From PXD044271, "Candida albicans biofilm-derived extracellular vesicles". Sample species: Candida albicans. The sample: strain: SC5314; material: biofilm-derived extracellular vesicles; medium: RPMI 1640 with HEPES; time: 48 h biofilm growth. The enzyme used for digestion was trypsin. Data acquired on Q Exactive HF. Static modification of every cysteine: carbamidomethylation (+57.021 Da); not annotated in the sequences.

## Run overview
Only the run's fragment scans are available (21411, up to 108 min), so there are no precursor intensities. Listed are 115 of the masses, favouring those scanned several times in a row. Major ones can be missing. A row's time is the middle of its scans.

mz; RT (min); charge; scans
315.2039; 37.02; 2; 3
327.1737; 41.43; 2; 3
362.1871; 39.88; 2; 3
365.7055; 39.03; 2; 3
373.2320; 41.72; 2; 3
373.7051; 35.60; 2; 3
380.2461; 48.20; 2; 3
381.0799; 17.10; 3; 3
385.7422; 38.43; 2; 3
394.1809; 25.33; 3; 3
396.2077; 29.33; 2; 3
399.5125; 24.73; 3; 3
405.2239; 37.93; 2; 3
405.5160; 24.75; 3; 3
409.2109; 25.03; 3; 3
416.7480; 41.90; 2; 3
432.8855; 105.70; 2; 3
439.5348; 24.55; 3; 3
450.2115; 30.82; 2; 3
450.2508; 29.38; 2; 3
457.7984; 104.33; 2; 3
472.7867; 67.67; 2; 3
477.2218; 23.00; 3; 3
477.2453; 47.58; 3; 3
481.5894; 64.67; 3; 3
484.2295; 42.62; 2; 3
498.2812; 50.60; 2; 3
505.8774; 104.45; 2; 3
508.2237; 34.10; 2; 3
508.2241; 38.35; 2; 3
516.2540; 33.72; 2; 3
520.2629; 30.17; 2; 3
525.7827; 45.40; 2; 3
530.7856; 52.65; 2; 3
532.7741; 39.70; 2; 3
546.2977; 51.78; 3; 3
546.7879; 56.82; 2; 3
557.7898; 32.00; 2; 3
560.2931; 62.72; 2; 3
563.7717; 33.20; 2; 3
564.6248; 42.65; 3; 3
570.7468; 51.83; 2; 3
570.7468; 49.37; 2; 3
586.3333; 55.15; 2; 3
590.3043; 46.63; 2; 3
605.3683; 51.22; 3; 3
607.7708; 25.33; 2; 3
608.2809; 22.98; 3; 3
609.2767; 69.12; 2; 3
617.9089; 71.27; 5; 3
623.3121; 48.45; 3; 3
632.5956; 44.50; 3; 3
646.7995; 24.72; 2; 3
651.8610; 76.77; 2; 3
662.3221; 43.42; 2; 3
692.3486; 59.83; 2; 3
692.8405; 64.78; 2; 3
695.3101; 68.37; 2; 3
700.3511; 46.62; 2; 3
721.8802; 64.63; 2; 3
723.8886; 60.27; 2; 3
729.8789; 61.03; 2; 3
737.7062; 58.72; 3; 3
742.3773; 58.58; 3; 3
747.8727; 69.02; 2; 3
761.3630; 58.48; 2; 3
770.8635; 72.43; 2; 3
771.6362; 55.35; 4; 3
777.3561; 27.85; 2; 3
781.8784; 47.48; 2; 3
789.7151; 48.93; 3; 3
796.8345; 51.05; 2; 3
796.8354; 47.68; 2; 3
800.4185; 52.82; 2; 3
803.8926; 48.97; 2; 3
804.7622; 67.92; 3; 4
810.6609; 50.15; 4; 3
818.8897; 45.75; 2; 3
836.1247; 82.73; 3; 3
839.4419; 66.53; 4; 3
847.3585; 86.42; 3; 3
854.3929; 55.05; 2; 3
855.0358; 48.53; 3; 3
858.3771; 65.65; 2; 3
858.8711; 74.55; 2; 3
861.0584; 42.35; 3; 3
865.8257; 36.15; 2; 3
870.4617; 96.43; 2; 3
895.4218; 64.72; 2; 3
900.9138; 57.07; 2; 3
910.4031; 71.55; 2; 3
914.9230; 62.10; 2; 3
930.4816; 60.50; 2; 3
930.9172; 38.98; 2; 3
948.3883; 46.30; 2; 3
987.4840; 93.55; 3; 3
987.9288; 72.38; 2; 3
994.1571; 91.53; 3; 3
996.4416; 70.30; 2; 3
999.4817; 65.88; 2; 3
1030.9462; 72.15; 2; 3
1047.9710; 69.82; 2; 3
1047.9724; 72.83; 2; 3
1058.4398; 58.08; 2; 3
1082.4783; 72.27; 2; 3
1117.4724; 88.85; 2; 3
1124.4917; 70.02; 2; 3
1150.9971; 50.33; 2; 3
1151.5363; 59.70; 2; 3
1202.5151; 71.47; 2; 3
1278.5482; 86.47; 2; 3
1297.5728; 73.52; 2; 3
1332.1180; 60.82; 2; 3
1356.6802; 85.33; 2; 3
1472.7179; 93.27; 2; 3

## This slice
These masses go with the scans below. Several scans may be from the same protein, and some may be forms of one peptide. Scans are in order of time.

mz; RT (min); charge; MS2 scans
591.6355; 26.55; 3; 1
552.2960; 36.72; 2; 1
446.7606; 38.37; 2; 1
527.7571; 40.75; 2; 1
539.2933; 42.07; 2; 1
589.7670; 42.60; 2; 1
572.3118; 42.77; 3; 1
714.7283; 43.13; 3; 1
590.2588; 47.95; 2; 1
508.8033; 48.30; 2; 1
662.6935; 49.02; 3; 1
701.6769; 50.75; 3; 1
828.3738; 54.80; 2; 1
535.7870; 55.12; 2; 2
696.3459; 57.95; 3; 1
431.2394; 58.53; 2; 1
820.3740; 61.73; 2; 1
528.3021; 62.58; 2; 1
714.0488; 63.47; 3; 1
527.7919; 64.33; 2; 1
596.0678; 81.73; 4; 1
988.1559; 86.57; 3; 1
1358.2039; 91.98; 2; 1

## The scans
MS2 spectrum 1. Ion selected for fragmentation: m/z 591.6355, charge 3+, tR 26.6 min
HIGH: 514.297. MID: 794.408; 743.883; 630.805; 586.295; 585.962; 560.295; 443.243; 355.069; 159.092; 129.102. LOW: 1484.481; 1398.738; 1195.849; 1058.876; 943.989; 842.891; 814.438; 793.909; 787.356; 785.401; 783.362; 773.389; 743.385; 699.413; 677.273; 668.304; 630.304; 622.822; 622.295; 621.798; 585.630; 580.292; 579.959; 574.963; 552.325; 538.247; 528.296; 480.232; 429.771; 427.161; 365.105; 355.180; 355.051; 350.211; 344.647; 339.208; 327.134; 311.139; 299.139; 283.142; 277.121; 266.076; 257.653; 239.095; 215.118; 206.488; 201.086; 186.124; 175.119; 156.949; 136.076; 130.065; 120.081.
Best candidate: WTNKDKDADGKPLER - very high, 99%
Peak annotations: y4 (514.297), p-NH3^3 isotope (586.295), p-NH3^3 (585.962), imm. W (159.092), y14^2 isotope (794.408), y8^2 (443.243), y6^2 (350.211), y14^2 (793.909), y4^2 (257.653), y6 (699.413), y13^2 (743.385), y1 (175.119), b11^2 (630.304), y14-NH3^2 (785.401), y7 (814.438), p-H2O^3 (585.630), b6 (773.389), b8^2 (480.232)

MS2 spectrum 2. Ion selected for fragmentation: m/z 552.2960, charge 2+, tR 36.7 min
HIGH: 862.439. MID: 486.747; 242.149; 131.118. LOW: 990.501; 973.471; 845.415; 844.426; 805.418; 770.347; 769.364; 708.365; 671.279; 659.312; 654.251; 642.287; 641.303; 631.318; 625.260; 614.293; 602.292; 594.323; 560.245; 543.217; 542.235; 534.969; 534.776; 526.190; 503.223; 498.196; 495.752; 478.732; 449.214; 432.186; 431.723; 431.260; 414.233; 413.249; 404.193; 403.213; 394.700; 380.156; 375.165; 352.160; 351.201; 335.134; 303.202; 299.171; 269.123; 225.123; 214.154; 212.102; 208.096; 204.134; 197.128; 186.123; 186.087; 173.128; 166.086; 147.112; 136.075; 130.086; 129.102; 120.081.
Best candidate: IQGPNYQVGK - very high, 99%
Peak annotations: y8 (862.439), b2 (242.149), b2-NH3 (225.123), y2 (204.134), y7 (805.418), y9-NH3 (973.471), y3 (303.202), y5 (594.323), y4 (431.260), y9^2 (495.752), internal PNYQVG (659.312), y1-H2O (129.102), y7^2 (403.213), b3 (299.171), y6 (708.365), y8-NH3 (845.415), y9 (990.501), y4-NH3 (414.233), internal QG (186.087), a2 (214.154), y1 (147.112), y4-H2O (413.249), y8^2 (431.723), internal GPN (269.123), imm. Y (136.075), internal GPNY (432.186), internal PN (212.102), y1-NH3 (130.086), y2-H2O (186.123), internal PNYQV (602.292), internal PNYQ (503.223), y7-NH3^2 (394.700), internal PNY (375.165)

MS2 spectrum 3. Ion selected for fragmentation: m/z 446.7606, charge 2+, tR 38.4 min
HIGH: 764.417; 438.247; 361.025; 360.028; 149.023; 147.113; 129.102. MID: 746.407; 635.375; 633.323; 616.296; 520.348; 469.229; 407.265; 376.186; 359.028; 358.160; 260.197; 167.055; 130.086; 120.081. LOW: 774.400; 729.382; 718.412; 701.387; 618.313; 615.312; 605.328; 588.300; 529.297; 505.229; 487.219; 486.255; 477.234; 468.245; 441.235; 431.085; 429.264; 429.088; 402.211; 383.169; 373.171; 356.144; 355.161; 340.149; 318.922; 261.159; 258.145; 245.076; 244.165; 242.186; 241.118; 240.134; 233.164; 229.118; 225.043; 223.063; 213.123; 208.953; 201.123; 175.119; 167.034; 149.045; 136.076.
Best candidate: KEDLFLK - very high, 99%
Peak annotations: p-NH3^2 (438.247), y6 (764.417), y1-H2O (129.102), y1 (147.113), y1-NH3 (130.086), y5 (635.375), y2 (260.197), b5 (633.323), b6 (746.407), imm. F (120.081), b5-NH3 (616.296), internal EDL (358.160), y4 (520.348), internal DLF (376.186), b4-NH3 (469.229), y3 (407.265), b3-NH3 (356.144), internal EDLF (505.229), a6 (718.412), b4 (486.255), a5 (605.328), b2-H2O (240.134), b3 (373.171), b2-NH3 (241.118), b2 (258.145), internal DL (229.118), internal LF (261.159), y2-H2O (242.186), internal DL-CO (201.123), internal ED (245.076), internal LF-CO (233.164), internal EDL-H2O (340.149), b5-H2O (615.312), b6-NH3 (729.382), b4-H2O (468.245), b3-H2O (355.161)

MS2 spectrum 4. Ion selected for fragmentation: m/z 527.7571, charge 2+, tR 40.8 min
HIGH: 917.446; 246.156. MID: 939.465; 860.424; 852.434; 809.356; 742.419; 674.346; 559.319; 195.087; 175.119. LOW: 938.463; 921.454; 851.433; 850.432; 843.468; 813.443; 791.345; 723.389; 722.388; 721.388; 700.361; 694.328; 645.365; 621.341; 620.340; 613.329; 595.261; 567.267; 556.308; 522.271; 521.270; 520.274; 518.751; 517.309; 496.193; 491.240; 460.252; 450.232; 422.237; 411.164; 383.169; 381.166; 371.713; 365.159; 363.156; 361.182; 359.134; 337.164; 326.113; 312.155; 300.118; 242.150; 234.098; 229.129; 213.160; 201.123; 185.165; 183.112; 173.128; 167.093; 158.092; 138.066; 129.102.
Best candidate: HGWDVVDAR - very high, 99%
Peak annotations: y2 (246.156), y8 (917.446), b2 (195.087), y7 (860.424), b7 (809.356), y6 (674.346), y5 (559.319), y1 (175.119), p-H2O^2 (518.751), b4 (496.193), b3 (381.166), b5 (595.261), b7-H2O (791.345), b3-H2O (363.156), a2 (167.093), y4 (460.252), y1-NH3 (158.092), internal GWD (359.134), y2-NH3 (229.129), a5 (567.267), b6 (694.328), y3 (361.182)
Probable second peptide in the scan: LVTPQTLQR, 2+, precursor 528.31. Ions: b2 (213.160), y4 (517.309), y5 (645.365), y6 (742.419), y7 (843.468)

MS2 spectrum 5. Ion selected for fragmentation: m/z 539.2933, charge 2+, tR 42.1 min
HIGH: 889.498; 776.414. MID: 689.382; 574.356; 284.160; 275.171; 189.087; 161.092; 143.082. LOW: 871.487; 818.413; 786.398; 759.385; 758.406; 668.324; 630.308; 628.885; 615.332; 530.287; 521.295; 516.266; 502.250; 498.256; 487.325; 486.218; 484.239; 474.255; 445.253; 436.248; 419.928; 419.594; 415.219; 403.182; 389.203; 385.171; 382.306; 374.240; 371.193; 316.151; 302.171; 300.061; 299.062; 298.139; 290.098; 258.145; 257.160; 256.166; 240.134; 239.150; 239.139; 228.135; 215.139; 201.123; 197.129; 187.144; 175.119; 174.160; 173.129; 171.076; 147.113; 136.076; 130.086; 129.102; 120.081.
Best candidate: STLSDSLVQK - very high, 99%
Peak annotations: y7 (776.414), y8 (889.498), y6 (689.382), b2 (189.087), a2 (161.092), b3-H2O (284.160), y5 (574.356), y2 (275.171), y3 (374.240), y2-NH3 (258.145), y1-H2O (129.102), b2-H2O (171.076), internal TL-CO (187.144), y1 (147.113), internal LS (201.123), y2-H2O (257.160), p-H2O^2 (530.287), internal LSDS (403.182), internal TL (215.139), y8-H2O (871.487), internal LS-CO (173.129), y8^2 (445.253), y4 (487.325), internal LSD (316.151), y1-NH3 (130.086), y7-H2O (758.406), b3 (302.171), internal DSLV (415.219), internal SDS (290.098), internal VQ (228.135), internal TL-H2O (197.129), y7-NH3 (759.385), internal LSD-H2O (298.139), b4 (389.203), y8-H2O^2 (436.248), b4-H2O (371.193), b5-H2O (486.218)

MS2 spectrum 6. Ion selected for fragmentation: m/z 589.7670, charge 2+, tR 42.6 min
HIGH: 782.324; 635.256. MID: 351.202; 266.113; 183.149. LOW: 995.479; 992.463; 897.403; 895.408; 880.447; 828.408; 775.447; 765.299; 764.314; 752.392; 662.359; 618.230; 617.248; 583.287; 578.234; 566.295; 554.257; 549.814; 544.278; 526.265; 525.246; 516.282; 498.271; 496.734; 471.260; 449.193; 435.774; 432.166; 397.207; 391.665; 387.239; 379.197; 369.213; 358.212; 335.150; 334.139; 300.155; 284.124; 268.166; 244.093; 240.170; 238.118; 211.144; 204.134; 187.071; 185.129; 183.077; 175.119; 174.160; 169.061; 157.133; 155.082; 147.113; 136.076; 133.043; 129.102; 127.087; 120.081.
Best candidate: EGPIFGENCR - very high, 99%
Peak annotations: y6 (782.324), y5 (635.256), internal PI-CO (183.149), b3-H2O (266.113), y8^2 (496.734), b4-H2O (379.197), y7 (895.408), a4 (369.213), y3 (449.193), internal PI (211.144), y4 (578.234), b3 (284.124), y1 (175.119), imm. F (120.081), internal GP (155.082), y8 (992.463), a5 (516.282), internal GPI (268.166), b4 (397.207), b2 (187.071), y5-NH3 (618.230), y6-NH3 (765.299), y6^2 (391.665), b5 (544.278), y2 (335.150), b2-H2O (169.061), y5-H2O (617.248), internal FGE (334.139), internal GP-CO (127.087), y3-NH3 (432.166), y9^2 (525.246), internal PIF (358.212), b5-H2O (526.265), y6-H2O (764.314), imm. C(cam) (133.043), b6-H2O (583.287), internal EN (244.093)

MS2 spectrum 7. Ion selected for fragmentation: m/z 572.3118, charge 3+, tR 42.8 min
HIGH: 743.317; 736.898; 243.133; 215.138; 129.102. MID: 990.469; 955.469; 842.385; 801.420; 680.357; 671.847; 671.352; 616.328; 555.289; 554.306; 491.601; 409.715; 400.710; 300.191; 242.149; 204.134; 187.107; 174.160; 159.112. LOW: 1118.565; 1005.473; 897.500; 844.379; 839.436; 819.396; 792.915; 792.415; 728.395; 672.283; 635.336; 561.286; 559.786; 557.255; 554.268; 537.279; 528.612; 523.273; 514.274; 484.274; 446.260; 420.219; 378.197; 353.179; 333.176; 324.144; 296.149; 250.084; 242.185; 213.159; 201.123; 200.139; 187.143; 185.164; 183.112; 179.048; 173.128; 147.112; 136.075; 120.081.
Best candidate: LEIQLKGDEKDLEGK - very high, 99%
Peak annotations: y13^2 (736.898), a2 (215.138), b2 (243.133), y1-H2O (129.102), y2-NH3 (187.107), y14^2 (801.420), y2 (204.134), y12^2 (680.357), y9 (990.469), y12-NH3^2 (671.847), y7-H2O^2 (400.710), y11^2 (616.328), internal IQ (242.149), y13^3 (491.601), y7^2 (409.715), y12-H2O^2 (671.352), b8 (897.500), y1 (147.112), y4 (446.260), y5 (561.286), y14-H2O^2 isotope (792.915), y10^2 (559.786), y14-H2O^2 (792.415), y10 (1118.565), internal LK (242.185), y3 (333.176), b11^2 (635.336), b4 (484.274)

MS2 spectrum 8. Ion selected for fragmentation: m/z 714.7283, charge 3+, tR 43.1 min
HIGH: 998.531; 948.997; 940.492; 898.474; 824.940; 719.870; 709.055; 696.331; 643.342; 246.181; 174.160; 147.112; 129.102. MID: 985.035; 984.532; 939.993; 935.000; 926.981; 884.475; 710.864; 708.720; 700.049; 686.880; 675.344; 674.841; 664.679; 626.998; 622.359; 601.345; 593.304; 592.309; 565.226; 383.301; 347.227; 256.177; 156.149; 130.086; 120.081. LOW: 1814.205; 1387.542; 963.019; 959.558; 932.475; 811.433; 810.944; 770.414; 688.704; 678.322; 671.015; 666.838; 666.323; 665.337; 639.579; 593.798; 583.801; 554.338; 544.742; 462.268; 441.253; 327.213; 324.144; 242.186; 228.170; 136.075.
Best candidate: RGQVISEEQRPGTPLFTVK - very high, 99%
Peak annotations: b15^2 (824.940), b17^2 (948.997), b16^2 (898.474), b13^2 (719.870), p-NH3^3 (709.055), y1-H2O (129.102), b18^2 (998.531), y1 (147.112), y2 (246.181), b17-NH3^2 (940.492), y11^2 (622.359), y18-H2O^2 isotope (985.035), b10^2 (592.309), b17-H2O^2 (939.993), y18-H2O^2 (984.532), p-H2O^3 (708.720), imm. F (120.081), y3 (347.227), y1-NH3 (130.086), y12^2 (686.880), b13-H2O^2 (710.864), y9 (959.558), b7 (770.414), b5 (554.338), b10-NH3^2 (583.801), b4 (441.253), y2-H2O (228.170)

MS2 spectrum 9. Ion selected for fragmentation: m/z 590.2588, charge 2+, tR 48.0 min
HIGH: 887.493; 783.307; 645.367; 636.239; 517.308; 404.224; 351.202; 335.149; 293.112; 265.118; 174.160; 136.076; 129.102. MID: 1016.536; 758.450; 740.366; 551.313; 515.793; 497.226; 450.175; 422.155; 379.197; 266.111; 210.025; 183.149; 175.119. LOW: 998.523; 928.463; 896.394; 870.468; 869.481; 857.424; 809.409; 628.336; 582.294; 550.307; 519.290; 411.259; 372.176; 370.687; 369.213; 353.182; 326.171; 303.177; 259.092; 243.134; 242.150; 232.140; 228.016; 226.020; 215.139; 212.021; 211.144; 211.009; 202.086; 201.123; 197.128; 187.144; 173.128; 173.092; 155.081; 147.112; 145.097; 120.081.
Compared with scan 6, the neutral mass is about 0.98 Da heavier. Shared peaks include that scan's y1 and y2. Moved by the same mass, divided by the ion's charge: that scan's y3 to 450.175, y5 to 636.239, y6 to 783.307, y7 to 896.394, y8^2 to 497.226.
Best candidate: EGPIFGEN[Deamidated]CR - very high, 99%
Peak annotations: y2 (335.149), y6 (783.307), y5 (636.239), b3-H2O (266.111), y1 (175.119), b4-H2O (379.197), y8^2 (497.226), y3 (450.175), imm. F (120.081), y7 (896.394)

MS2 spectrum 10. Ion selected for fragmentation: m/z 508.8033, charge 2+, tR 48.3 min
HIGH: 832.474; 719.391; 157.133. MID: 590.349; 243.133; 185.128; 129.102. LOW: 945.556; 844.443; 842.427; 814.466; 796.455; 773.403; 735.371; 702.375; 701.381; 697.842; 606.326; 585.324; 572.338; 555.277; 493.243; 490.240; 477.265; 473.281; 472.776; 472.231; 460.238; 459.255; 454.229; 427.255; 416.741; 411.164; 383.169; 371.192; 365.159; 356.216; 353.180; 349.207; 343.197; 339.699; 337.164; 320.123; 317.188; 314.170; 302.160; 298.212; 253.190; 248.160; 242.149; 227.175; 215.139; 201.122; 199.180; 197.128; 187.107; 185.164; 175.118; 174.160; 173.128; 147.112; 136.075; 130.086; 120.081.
Best candidate: ALLELQTTK - very high, 99%
Peak annotations: y7 (832.474), y6 (719.391), a2 (157.133), y5 (590.349), b2 (185.128), y1-H2O (129.102), internal LE (243.133), y3 (349.207), y4 (477.265), internal LE-CO (215.139), y7^2 (416.741), y6-H2O (701.381), y2 (248.160), internal LL-CO (199.180), b3 (298.212), y1 (147.112), y7-H2O (814.466), internal LL (227.175), y4-H2O (459.255), y4-NH3 (460.238), y8^2 (473.281), internal LLE (356.216), b4 (427.255), y1-NH3 (130.086), y8 (945.556), internal LQ (242.149), internal ELQ-H2O (353.180), internal ELQ (371.192), internal LQT (343.197), y5-H2O (572.338)

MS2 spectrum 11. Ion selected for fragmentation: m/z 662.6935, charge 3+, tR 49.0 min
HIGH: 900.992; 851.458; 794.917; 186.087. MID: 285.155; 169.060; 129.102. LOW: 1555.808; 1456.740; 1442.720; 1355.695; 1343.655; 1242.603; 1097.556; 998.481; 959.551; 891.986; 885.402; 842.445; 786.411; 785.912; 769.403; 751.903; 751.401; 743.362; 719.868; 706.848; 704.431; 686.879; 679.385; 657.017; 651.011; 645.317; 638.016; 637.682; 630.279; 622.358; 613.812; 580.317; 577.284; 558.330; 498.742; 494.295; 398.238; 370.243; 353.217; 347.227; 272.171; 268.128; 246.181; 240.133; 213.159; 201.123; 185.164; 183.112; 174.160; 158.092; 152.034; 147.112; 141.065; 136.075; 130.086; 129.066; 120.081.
Compared with scan 8, the neutral mass is about 156.10 Da lighter. Recurring here: that scan's y1, y2, y3, y9, y11^2 and y12^2. Moved by the same mass: that scan's b4 to 285.155 (b3 here), b5 to 398.238 (b4 here).
Best candidate: GQVISEEQRPGTPLFTVK - very high, 99%
Peak annotations: y15^2 (851.458), y14^2 (794.917), b2 (186.087), y16^2 (900.992), b3 (285.155), b2-NH3 (169.060), y1-H2O (129.102), y13^2 isotope (751.903), y13^2 (751.401), internal VI-CO (185.164), y1 (147.112), y12^2 (686.879), y11^2 (622.358), y9 (959.551), y15-H2O^2 (842.445), y3 (347.227), y14-H2O^2 isotope (786.411), y2 (246.181), b3-NH3 (268.128), y6 (704.431), imm. F (120.081), y14-H2O^2 (785.912), y16-H2O^2 (891.986), b4 (398.238), internal VI (213.159), y1-NH3 (130.086), y4 (494.295), p-NH3^3 (657.017), internal IS (201.123), a2 (158.092), a4 (370.243), y10^2 (558.330), internal IS-H2O (183.112)

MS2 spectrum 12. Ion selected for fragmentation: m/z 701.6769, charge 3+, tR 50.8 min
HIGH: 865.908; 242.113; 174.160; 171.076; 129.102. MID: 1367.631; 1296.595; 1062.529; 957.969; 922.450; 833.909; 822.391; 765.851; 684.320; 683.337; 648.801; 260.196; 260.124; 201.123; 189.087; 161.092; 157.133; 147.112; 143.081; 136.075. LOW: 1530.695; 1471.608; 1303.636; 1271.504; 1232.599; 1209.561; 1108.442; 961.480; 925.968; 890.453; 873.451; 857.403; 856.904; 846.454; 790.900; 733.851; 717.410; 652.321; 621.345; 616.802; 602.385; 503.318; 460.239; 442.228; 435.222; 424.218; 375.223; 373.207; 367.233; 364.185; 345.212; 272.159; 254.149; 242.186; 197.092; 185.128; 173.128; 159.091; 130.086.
Best candidate: STAISLYASM[Oxidation]TDEDVKDIK - very high, 99%
Peak annotations: b3-H2O (242.113), y1-H2O (129.102), y15^2 (865.908), b2-H2O (171.076), y2 (260.196), b3 (260.124), y13^2 (765.851), y11 (1296.595), b2 (189.087), y9 (1062.529), imm. Y (136.075), y17^2 (957.969), y12^2 (684.320), y1 (147.112), a2 (161.092), y11^2 (648.801), y12 (1367.631), internal AI-CO (157.133), y14^2 (822.391), y15-CH4SO^2 (833.909), y16^2 (922.450), internal IS (201.123), internal SLY (364.185), y8 (961.480), a4 (345.212), y4 (503.318), y3 (375.223), y11-CH4SO (1232.599), y7 (846.454), b4 (373.207), internal IS-CO (173.128), y5 (602.385), b5-H2O (442.228), internal SLYA (435.222), internal AIS (272.159), y12-CH4SO (1303.636), y10 (1209.561), y6 (717.410), y13 (1530.695), internal AI (185.128), y15-NH3^2 (857.403), y2-H2O (242.186), y13-CH4SO^2 (733.851), internal AIS-H2O (254.149), y1-NH3 (130.086), y12-CH4SO^2 (652.321), y17-CH4SO^2 (925.968), b5 (460.239), y11-CH4SO^2 (616.802), y16-CH4SO^2 (890.453), y15-H2O^2 (856.904)

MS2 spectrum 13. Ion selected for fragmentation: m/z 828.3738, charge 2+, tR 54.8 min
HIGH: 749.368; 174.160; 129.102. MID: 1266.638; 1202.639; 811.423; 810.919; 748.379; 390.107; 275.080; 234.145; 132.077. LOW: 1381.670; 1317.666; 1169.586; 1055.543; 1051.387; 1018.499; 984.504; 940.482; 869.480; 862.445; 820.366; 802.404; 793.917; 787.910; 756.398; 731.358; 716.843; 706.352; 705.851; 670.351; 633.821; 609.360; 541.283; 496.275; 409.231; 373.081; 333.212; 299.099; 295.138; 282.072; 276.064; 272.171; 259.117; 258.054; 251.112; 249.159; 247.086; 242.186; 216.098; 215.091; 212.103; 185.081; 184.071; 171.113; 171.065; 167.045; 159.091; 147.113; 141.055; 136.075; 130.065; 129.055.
Best candidate: NCDPNADLM[Oxidation]LYVSK - very high, 99%
Peak annotations: y1-H2O (129.102), y11 (1266.638), b2 (275.080), b3 (390.107), y11-CH4SO (1202.639), y2 (234.145), y11^2 (633.821), y8 (984.504), y12 (1381.670), imm. Y (136.075), y3 (333.212), b2-NH3 (258.054), y4 (496.275), y1 (147.113), y9 (1055.543), y6 (756.398), y12-CH4SO (1317.666), y7 (869.480), a2 (247.086), y10 (1169.586), y5 (609.360), b3-NH3 (373.081)

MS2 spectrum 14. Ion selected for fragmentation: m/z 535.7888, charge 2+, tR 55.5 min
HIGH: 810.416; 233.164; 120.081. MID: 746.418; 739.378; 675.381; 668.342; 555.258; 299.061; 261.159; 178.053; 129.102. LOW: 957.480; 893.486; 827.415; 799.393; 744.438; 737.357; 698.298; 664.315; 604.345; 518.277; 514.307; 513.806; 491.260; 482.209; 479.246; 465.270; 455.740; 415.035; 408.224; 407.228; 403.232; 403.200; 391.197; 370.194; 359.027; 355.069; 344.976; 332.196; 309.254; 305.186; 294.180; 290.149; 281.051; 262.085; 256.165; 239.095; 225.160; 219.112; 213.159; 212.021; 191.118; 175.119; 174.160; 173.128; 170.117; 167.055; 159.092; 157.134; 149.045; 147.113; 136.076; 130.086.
Best candidate: LFAAIM[Oxidation]NFK - very high, 99%
Peak annotations: a2 (233.164), imm. F (120.081), y7 (810.416), y7-CH4SO (746.418), b2 (261.159), y6 (739.378), y5 (668.342), y4 (555.258), y1-H2O (129.102), y6-CH4SO (675.381), b3 (332.196), y3 (408.224), y8 (957.480), y4-CH4SO (491.260), y5-CH4SO (604.345), internal FA (219.112), y8-CH4SO (893.486), internal FA-CO (191.118), y1 (147.113), y2 (294.180), internal FAA (290.149), internal AAI (256.165), y3-NH3 (391.197), internal AAIM[Oxidation] (403.200), y6^2 (370.194), internal M[Oxidation]N (262.085), b4 (403.232), y1-NH3 (130.086), y8^2 (479.246)

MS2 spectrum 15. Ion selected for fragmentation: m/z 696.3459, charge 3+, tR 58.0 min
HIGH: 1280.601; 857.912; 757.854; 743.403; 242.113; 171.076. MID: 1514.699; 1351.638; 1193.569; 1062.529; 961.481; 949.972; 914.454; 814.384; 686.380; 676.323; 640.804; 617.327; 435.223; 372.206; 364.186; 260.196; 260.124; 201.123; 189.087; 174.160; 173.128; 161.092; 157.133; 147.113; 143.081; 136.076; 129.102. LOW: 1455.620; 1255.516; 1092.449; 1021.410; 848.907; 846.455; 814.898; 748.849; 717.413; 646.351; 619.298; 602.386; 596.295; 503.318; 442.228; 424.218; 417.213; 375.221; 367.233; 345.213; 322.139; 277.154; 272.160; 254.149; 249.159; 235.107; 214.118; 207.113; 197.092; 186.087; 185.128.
Compared with scan 12, this peptide measures about 15.99 Da lighter. Shared peaks include scan 12's y2, y3, y4, y5, y6, y7, y8 and y9. Shifted by that mass, divided by the ion's charge: that scan's y10 to 1193.569, y11 to 1280.601, y11^2 to 640.804, y12 to 1351.638, y12^2 to 676.323.
Best candidate: STAISLYASMTDEDVKDIK - very high, 99%
Peak annotations: b3-H2O (242.113), y15^2 (857.912), b2-H2O (171.076), y13^2 (757.854), y11 (1280.601), y9 (1062.529), b3 (260.124), y2 (260.196), y12 (1351.638), imm. Y (136.076), b2 (189.087), a2 (161.092), y1-H2O (129.102), internal SLY (364.186), y10 (1193.569), y12^2 (676.323), y11^2 (640.804), y17^2 (949.972), y1 (147.113), y16^2 (914.454), internal IS (201.123), internal AI-CO (157.133), internal IS-CO (173.128), y13 (1514.699), y8 (961.481), internal SLYA (435.223), y5 (602.386), y4 (503.318), y7 (846.455), internal AIS (272.160), y3 (375.221), internal AIS-H2O (254.149), y6 (717.413), internal LY-CO (249.159), internal YAS (322.139), y15-H2O^2 (848.907), b5-H2O (442.228), y13-H2O^2 (748.849), internal YA (235.107), internal AI (185.128), internal YA-CO (207.113), internal LY (277.154)

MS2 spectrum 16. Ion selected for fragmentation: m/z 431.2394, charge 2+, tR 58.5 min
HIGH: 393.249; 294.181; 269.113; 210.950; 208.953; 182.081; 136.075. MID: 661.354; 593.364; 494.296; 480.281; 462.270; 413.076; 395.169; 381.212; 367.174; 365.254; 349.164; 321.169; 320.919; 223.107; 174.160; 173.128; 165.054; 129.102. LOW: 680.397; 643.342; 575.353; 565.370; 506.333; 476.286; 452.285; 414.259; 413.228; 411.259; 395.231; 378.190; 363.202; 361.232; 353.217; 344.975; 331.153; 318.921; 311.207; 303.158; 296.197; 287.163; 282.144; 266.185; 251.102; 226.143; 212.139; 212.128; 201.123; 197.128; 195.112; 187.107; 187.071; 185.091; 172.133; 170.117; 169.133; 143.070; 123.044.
Best candidate: ISPPVVSY - high, 95%
Peak annotations: y1 (182.081), y2 (269.113), internal PPV (294.181), internal PPVV (393.249), imm. Y (136.075), internal PPVVS (480.281), b6 (593.364), y6 (661.354), b5 (494.296), a2 (173.128), internal SPPV (381.212), b2 (201.123), internal PVV (296.197), y2-H2O (251.102), b6-H2O (575.353), b4 (395.231), internal SPP (282.144), a6 (565.370), b7 (680.397), b5-H2O (476.286), y6-H2O (643.342)

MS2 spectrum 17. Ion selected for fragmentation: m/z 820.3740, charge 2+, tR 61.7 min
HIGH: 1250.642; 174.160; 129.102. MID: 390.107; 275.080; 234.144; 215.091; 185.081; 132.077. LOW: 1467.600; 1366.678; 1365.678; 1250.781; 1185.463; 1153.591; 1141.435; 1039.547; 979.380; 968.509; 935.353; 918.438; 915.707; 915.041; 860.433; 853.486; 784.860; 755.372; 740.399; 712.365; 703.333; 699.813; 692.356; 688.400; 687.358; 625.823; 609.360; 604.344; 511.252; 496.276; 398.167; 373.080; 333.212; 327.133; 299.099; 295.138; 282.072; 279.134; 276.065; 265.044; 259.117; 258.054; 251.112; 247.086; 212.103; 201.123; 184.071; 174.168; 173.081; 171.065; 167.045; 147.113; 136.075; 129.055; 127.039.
Against scan 13, the neutral mass is about 16.00 Da lighter. The peaks in common include that scan's b2, b3, y1, y2, y3, y4 and y5. Moved by the same mass: scan 13's y6 to 740.399, y7 to 853.486, y8 to 968.509, y9 to 1039.547, y10 to 1153.591.
Best candidate: NCDPNADLMLYVSK - very high, 99%
Peak annotations: y1-H2O (129.102), y11 (1250.642), b2 (275.080), b3 (390.107), y2 (234.144), y3 (333.212), y4 (496.276), b2-NH3 (258.054), y12 isotope (1366.678), y12 (1365.678), y8 (968.509), y5 (609.360), imm. Y (136.075), internal DPNA (398.167), y1 (147.113), y11^2 (625.823), y7 (853.486), y6 (740.399), y9 (1039.547), y10 (1153.591), a2 (247.086), internal PNADL (511.252), b3-NH3 (373.080)

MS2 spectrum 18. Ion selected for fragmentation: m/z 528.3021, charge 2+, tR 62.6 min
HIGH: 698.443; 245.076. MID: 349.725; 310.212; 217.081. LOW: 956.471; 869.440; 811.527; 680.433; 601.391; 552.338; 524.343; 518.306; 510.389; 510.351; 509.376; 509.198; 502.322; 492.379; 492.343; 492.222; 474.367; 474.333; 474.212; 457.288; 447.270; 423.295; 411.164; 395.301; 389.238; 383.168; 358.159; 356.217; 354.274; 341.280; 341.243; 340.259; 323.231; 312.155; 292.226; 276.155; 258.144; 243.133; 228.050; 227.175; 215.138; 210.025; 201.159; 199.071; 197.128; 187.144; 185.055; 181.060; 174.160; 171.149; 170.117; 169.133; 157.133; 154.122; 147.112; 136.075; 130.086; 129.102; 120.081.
Best candidate: DEIPVLLEK - very high, 99%
Peak annotations: y6 (698.443), b2 (245.076), a2 (217.081), internal IPV (310.212), y6^2 (349.725), y4 (502.322), y7 (811.527), y1-H2O (129.102), y3 (389.238), internal PV (197.128), internal PVLLE (552.338), internal IPVL (423.295), internal PV-CO (169.133), y5 (601.391), y2 (276.155), y1 (147.112), b3 (358.159), y2-H2O (258.144), y1-NH3 (130.086), internal LL (227.175), y6-H2O (680.433), internal LLE (356.217), internal EI (243.133), internal EI-CO (215.138)

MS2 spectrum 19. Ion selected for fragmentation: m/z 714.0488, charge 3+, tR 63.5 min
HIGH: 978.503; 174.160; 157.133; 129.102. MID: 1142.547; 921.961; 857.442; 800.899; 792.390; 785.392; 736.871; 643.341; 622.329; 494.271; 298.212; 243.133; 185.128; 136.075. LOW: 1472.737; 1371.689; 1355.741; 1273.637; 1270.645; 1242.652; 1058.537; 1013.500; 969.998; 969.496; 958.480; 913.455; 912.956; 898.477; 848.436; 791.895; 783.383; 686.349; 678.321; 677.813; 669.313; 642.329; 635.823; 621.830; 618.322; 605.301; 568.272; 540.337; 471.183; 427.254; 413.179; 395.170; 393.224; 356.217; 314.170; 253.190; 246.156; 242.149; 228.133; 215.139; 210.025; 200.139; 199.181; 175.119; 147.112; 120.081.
Compared with scan 10, this peptide measures about 1123.53 Da heavier. Shared peaks include that scan's b2, b3 and b4. Moved by the same mass, divided by the ion's charge: that scan's y1 to 1270.645 (y10 here), y2 to 1371.689 (y11 here), y3 to 1472.737 (y12 here), y7^2 to 978.503 (y16^2 here).
Best candidate: ALLELQTTKEDLYQTFAR - very high, 99%
Peak annotations: y16^2 (978.503), a2 (157.133), b2 (185.128), y15^2 (921.961), y5 (622.329), y14^2 (857.442), y6 (785.392), y13-NH3^2 (792.390), y4 (494.271), imm. Y (136.075), y9 (1142.547), y13^2 (800.899), b3 (298.212), y12^2 (736.871), internal LE (243.133), y7 (898.477), y15-NH3^2 (913.455), b4 (427.254), y8 (1013.500), y15-H2O^2 (912.956), y16-NH3^2 (969.998), y13-H2O^2 (791.895), y12 (1472.737), b11 (1242.652), b12 (1355.741), y1 (175.119), imm. F (120.081), y3 (393.224), internal LLE (356.217), internal LE-CO (215.139), y10^2 (635.823), y10 (1270.645), y11 (1371.689), b5 (540.337), y14-H2O^2 (848.436), y5-NH3 (605.301), b11^2 (621.830), y11^2 (686.349), y2 (246.156), y16-H2O^2 (969.496), internal LQ (242.149)

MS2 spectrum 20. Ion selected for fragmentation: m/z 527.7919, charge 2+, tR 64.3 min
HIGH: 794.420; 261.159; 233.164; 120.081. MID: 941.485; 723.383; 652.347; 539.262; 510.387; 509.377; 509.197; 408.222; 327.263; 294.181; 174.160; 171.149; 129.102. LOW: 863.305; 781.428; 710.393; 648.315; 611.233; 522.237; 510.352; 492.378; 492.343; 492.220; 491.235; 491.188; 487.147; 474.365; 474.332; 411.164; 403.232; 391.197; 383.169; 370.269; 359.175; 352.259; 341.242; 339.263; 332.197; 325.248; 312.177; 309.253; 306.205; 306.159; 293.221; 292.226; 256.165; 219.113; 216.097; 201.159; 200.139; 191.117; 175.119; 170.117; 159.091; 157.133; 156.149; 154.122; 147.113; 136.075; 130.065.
Compared with scan 14, this peptide measures about 15.99 Da lighter. Shared peaks include scan 14's b2, b3, b4, y1, y2 and y3. Shifted by that mass: scan 14's y4 to 539.262, y5 to 652.347, y6 to 723.383, y7 to 794.420, y8 to 941.485.
Best candidate: LFAAIMNFK - very high, 99%
Peak annotations: y7 (794.420), a2 (233.164), imm. F (120.081), b2 (261.159), y6 (723.383), y1-H2O (129.102), y4 (539.262), y3 (408.222), y8 (941.485), y5 (652.347), y2 (294.181), b3 (332.197), internal AAI (256.165), y3-NH3 (391.197), internal FA (219.113), y1 (147.113), b4 (403.232), internal FA-CO (191.117), internal IMN (359.175), y4-NH3 (522.237)

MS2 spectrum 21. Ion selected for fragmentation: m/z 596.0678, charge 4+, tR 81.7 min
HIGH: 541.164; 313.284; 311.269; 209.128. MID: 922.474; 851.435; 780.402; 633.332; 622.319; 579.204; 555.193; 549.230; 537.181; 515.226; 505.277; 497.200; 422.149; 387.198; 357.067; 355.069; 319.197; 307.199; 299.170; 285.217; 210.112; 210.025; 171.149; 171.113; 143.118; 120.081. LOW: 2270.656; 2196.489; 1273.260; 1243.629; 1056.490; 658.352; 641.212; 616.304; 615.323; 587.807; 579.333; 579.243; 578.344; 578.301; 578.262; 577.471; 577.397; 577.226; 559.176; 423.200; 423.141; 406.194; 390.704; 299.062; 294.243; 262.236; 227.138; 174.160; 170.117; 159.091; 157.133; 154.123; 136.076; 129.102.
Best candidate: AVQYLNEIKDSVVAAFQWATK - high, 90%
Peak annotations: y6 (780.402), imm. F (120.081), y7 (851.435), y8 (922.474), a2 (143.118), y5 (633.332), b11-H2O^2 (622.319), b2 (171.113), y4 (505.277), y3 (319.197), b3 (299.170), y6^2 (390.704), b11-H2O (1243.629), y5-H2O (615.323), y1-H2O (129.102), imm. Y (136.076), y5-NH3 (616.304), b10^2 (587.807), imm. W (159.091)

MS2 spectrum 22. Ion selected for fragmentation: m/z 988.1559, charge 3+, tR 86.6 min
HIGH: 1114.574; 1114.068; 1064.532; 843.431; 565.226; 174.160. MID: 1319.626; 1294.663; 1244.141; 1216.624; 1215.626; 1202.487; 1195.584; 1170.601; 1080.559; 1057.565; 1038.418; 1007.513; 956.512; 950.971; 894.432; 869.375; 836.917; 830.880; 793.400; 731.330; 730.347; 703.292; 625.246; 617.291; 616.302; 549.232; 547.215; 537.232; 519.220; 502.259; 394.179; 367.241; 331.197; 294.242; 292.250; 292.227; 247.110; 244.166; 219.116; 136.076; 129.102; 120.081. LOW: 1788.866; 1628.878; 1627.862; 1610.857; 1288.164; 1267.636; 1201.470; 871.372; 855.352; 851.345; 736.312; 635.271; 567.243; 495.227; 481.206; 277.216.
Best candidate: TDGN[Deamidated]SFLVNLIDSPGHVDFSSEVTAALR - low, 60%; else TDGNSFLVNLIDSPGHVDFSSEVTAALR isolated at M+1 - very low, 15%; else none of these - very low, 25%
Either deamidation, or the instrument picked a heavier isotope.
Peak annotations (first sequence): y21^2 isotope (1114.574), y20^2 (1064.532), y21^2 (1114.068), y16^2 (836.917), y15^2 (793.400), y22^2 (1170.601), y23^2 (1244.141), y11 (1195.584), y17^2 (894.432), y19^2 (1007.513), y18^2 (950.971), imm. F (120.081), y12 (1294.663), y10 (1080.559), b7 (736.312)

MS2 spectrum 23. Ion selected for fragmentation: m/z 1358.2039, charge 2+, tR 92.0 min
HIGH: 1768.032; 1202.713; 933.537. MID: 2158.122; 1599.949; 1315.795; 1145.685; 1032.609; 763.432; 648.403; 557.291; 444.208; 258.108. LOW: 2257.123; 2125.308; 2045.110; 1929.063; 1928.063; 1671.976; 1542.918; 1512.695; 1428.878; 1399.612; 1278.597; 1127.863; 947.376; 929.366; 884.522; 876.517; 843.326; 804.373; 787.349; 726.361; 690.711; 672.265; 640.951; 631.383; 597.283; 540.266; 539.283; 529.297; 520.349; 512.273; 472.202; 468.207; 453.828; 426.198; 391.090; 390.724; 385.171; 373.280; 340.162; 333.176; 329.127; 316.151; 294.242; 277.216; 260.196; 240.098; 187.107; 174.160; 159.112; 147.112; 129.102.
Best candidate: SVEQIDDCPAGNIIGLVGIDQFLLK isolated at M+1 - very high, 99%
Peak annotations: y11 (1202.713), y8 (933.537), y17 (1768.032), y9 (1032.609), y12 (1315.795), b4 (444.208), y15 (1599.949), y6 (763.432), y5 (648.403), b5 (557.291), internal EQ (258.108), y10 (1145.685), y20 (2158.122), y18 isotope (1929.063), b13 (1399.612), y13 (1428.878), b8 (947.376), internal EQ-H2O (240.098), a5 (529.297), y18 (1928.063), b2 (187.107), y3 (373.280), y7 (876.517), y2 (260.196), b4-H2O (426.198), y14 (1542.918), b7 (787.349), internal CPA (329.127), b8-H2O (929.366), y4 (520.349), b14 (1512.695), y1-H2O (129.102), internal PAGN (340.162), internal QIDD (472.202), b5-H2O (539.283), y17^2 (884.522), y1 (147.112), y5-NH3 (631.383), b5-NH3 (540.266), internal DDC (391.090), b3 (316.151), a2 (159.112)

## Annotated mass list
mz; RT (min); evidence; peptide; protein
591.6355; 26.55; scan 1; WTNKDKDADGKPLER; EFT2
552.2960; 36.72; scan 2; IQGPNYQVGK; EFT2
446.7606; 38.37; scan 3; KEDLFLK; EFT2
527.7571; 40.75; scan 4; HGWDVVDAR; EFT2
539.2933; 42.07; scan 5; STLSDSLVQK; EFT2
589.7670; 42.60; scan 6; EGPIFGENCR; EFT2
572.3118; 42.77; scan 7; LEIQLKGDEKDLEGK; EFT2
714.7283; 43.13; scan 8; RGQVISEEQRPGTPLFTVK; EFT2
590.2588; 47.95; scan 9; EGPIFGEN[Deamidated]CR; EFT2
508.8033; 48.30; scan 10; ALLELQTTK; EFT2
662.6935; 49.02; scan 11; GQVISEEQRPGTPLFTVK; EFT2
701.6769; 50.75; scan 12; STAISLYASM[Oxidation]TDEDVKDIK; EFT2
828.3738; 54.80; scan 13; NCDPNADLM[Oxidation]LYVSK; EFT2
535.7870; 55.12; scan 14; LFAAIM[Oxidation]NFK; EFT2
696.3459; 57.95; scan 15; STAISLYASMTDEDVKDIK; EFT2
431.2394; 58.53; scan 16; ISPPVVSY; EFT2
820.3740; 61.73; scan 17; NCDPNADLMLYVSK; EFT2
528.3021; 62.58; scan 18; DEIPVLLEK; EFT2
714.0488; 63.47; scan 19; ALLELQTTKEDLYQTFAR; EFT2
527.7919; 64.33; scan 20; LFAAIMNFK; EFT2
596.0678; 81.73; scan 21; AVQYLNEIKDSVVAAFQWATK; EFT2
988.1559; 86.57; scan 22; TDGN[Deamidated]SFLVNLIDSPGHVDFSSEVTAALR (uncertain); EFT2, if the peptide is right
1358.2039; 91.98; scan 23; SVEQIDDCPAGNIIGLVGIDQFLLK isolated at M+1; EFT2

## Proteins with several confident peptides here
- Scans 1, 2, 3, 4, 5, 6, 7, 8, 9, 10, 11, 12, 13, 14, 15, 16, 17, 18, 19, 20, 21 and 23: 18 peptides of Elongation factor 2 (EFT2, Q5A0M4). These scans cover residues 33-42, 72-90, 163-180, 257-271, 284-292, 294-317, 371-384, 413-429, 441-465, 556-563, 623-631, 652-682 and 751-769 of its 842 residues. Scan 22 may belong here too.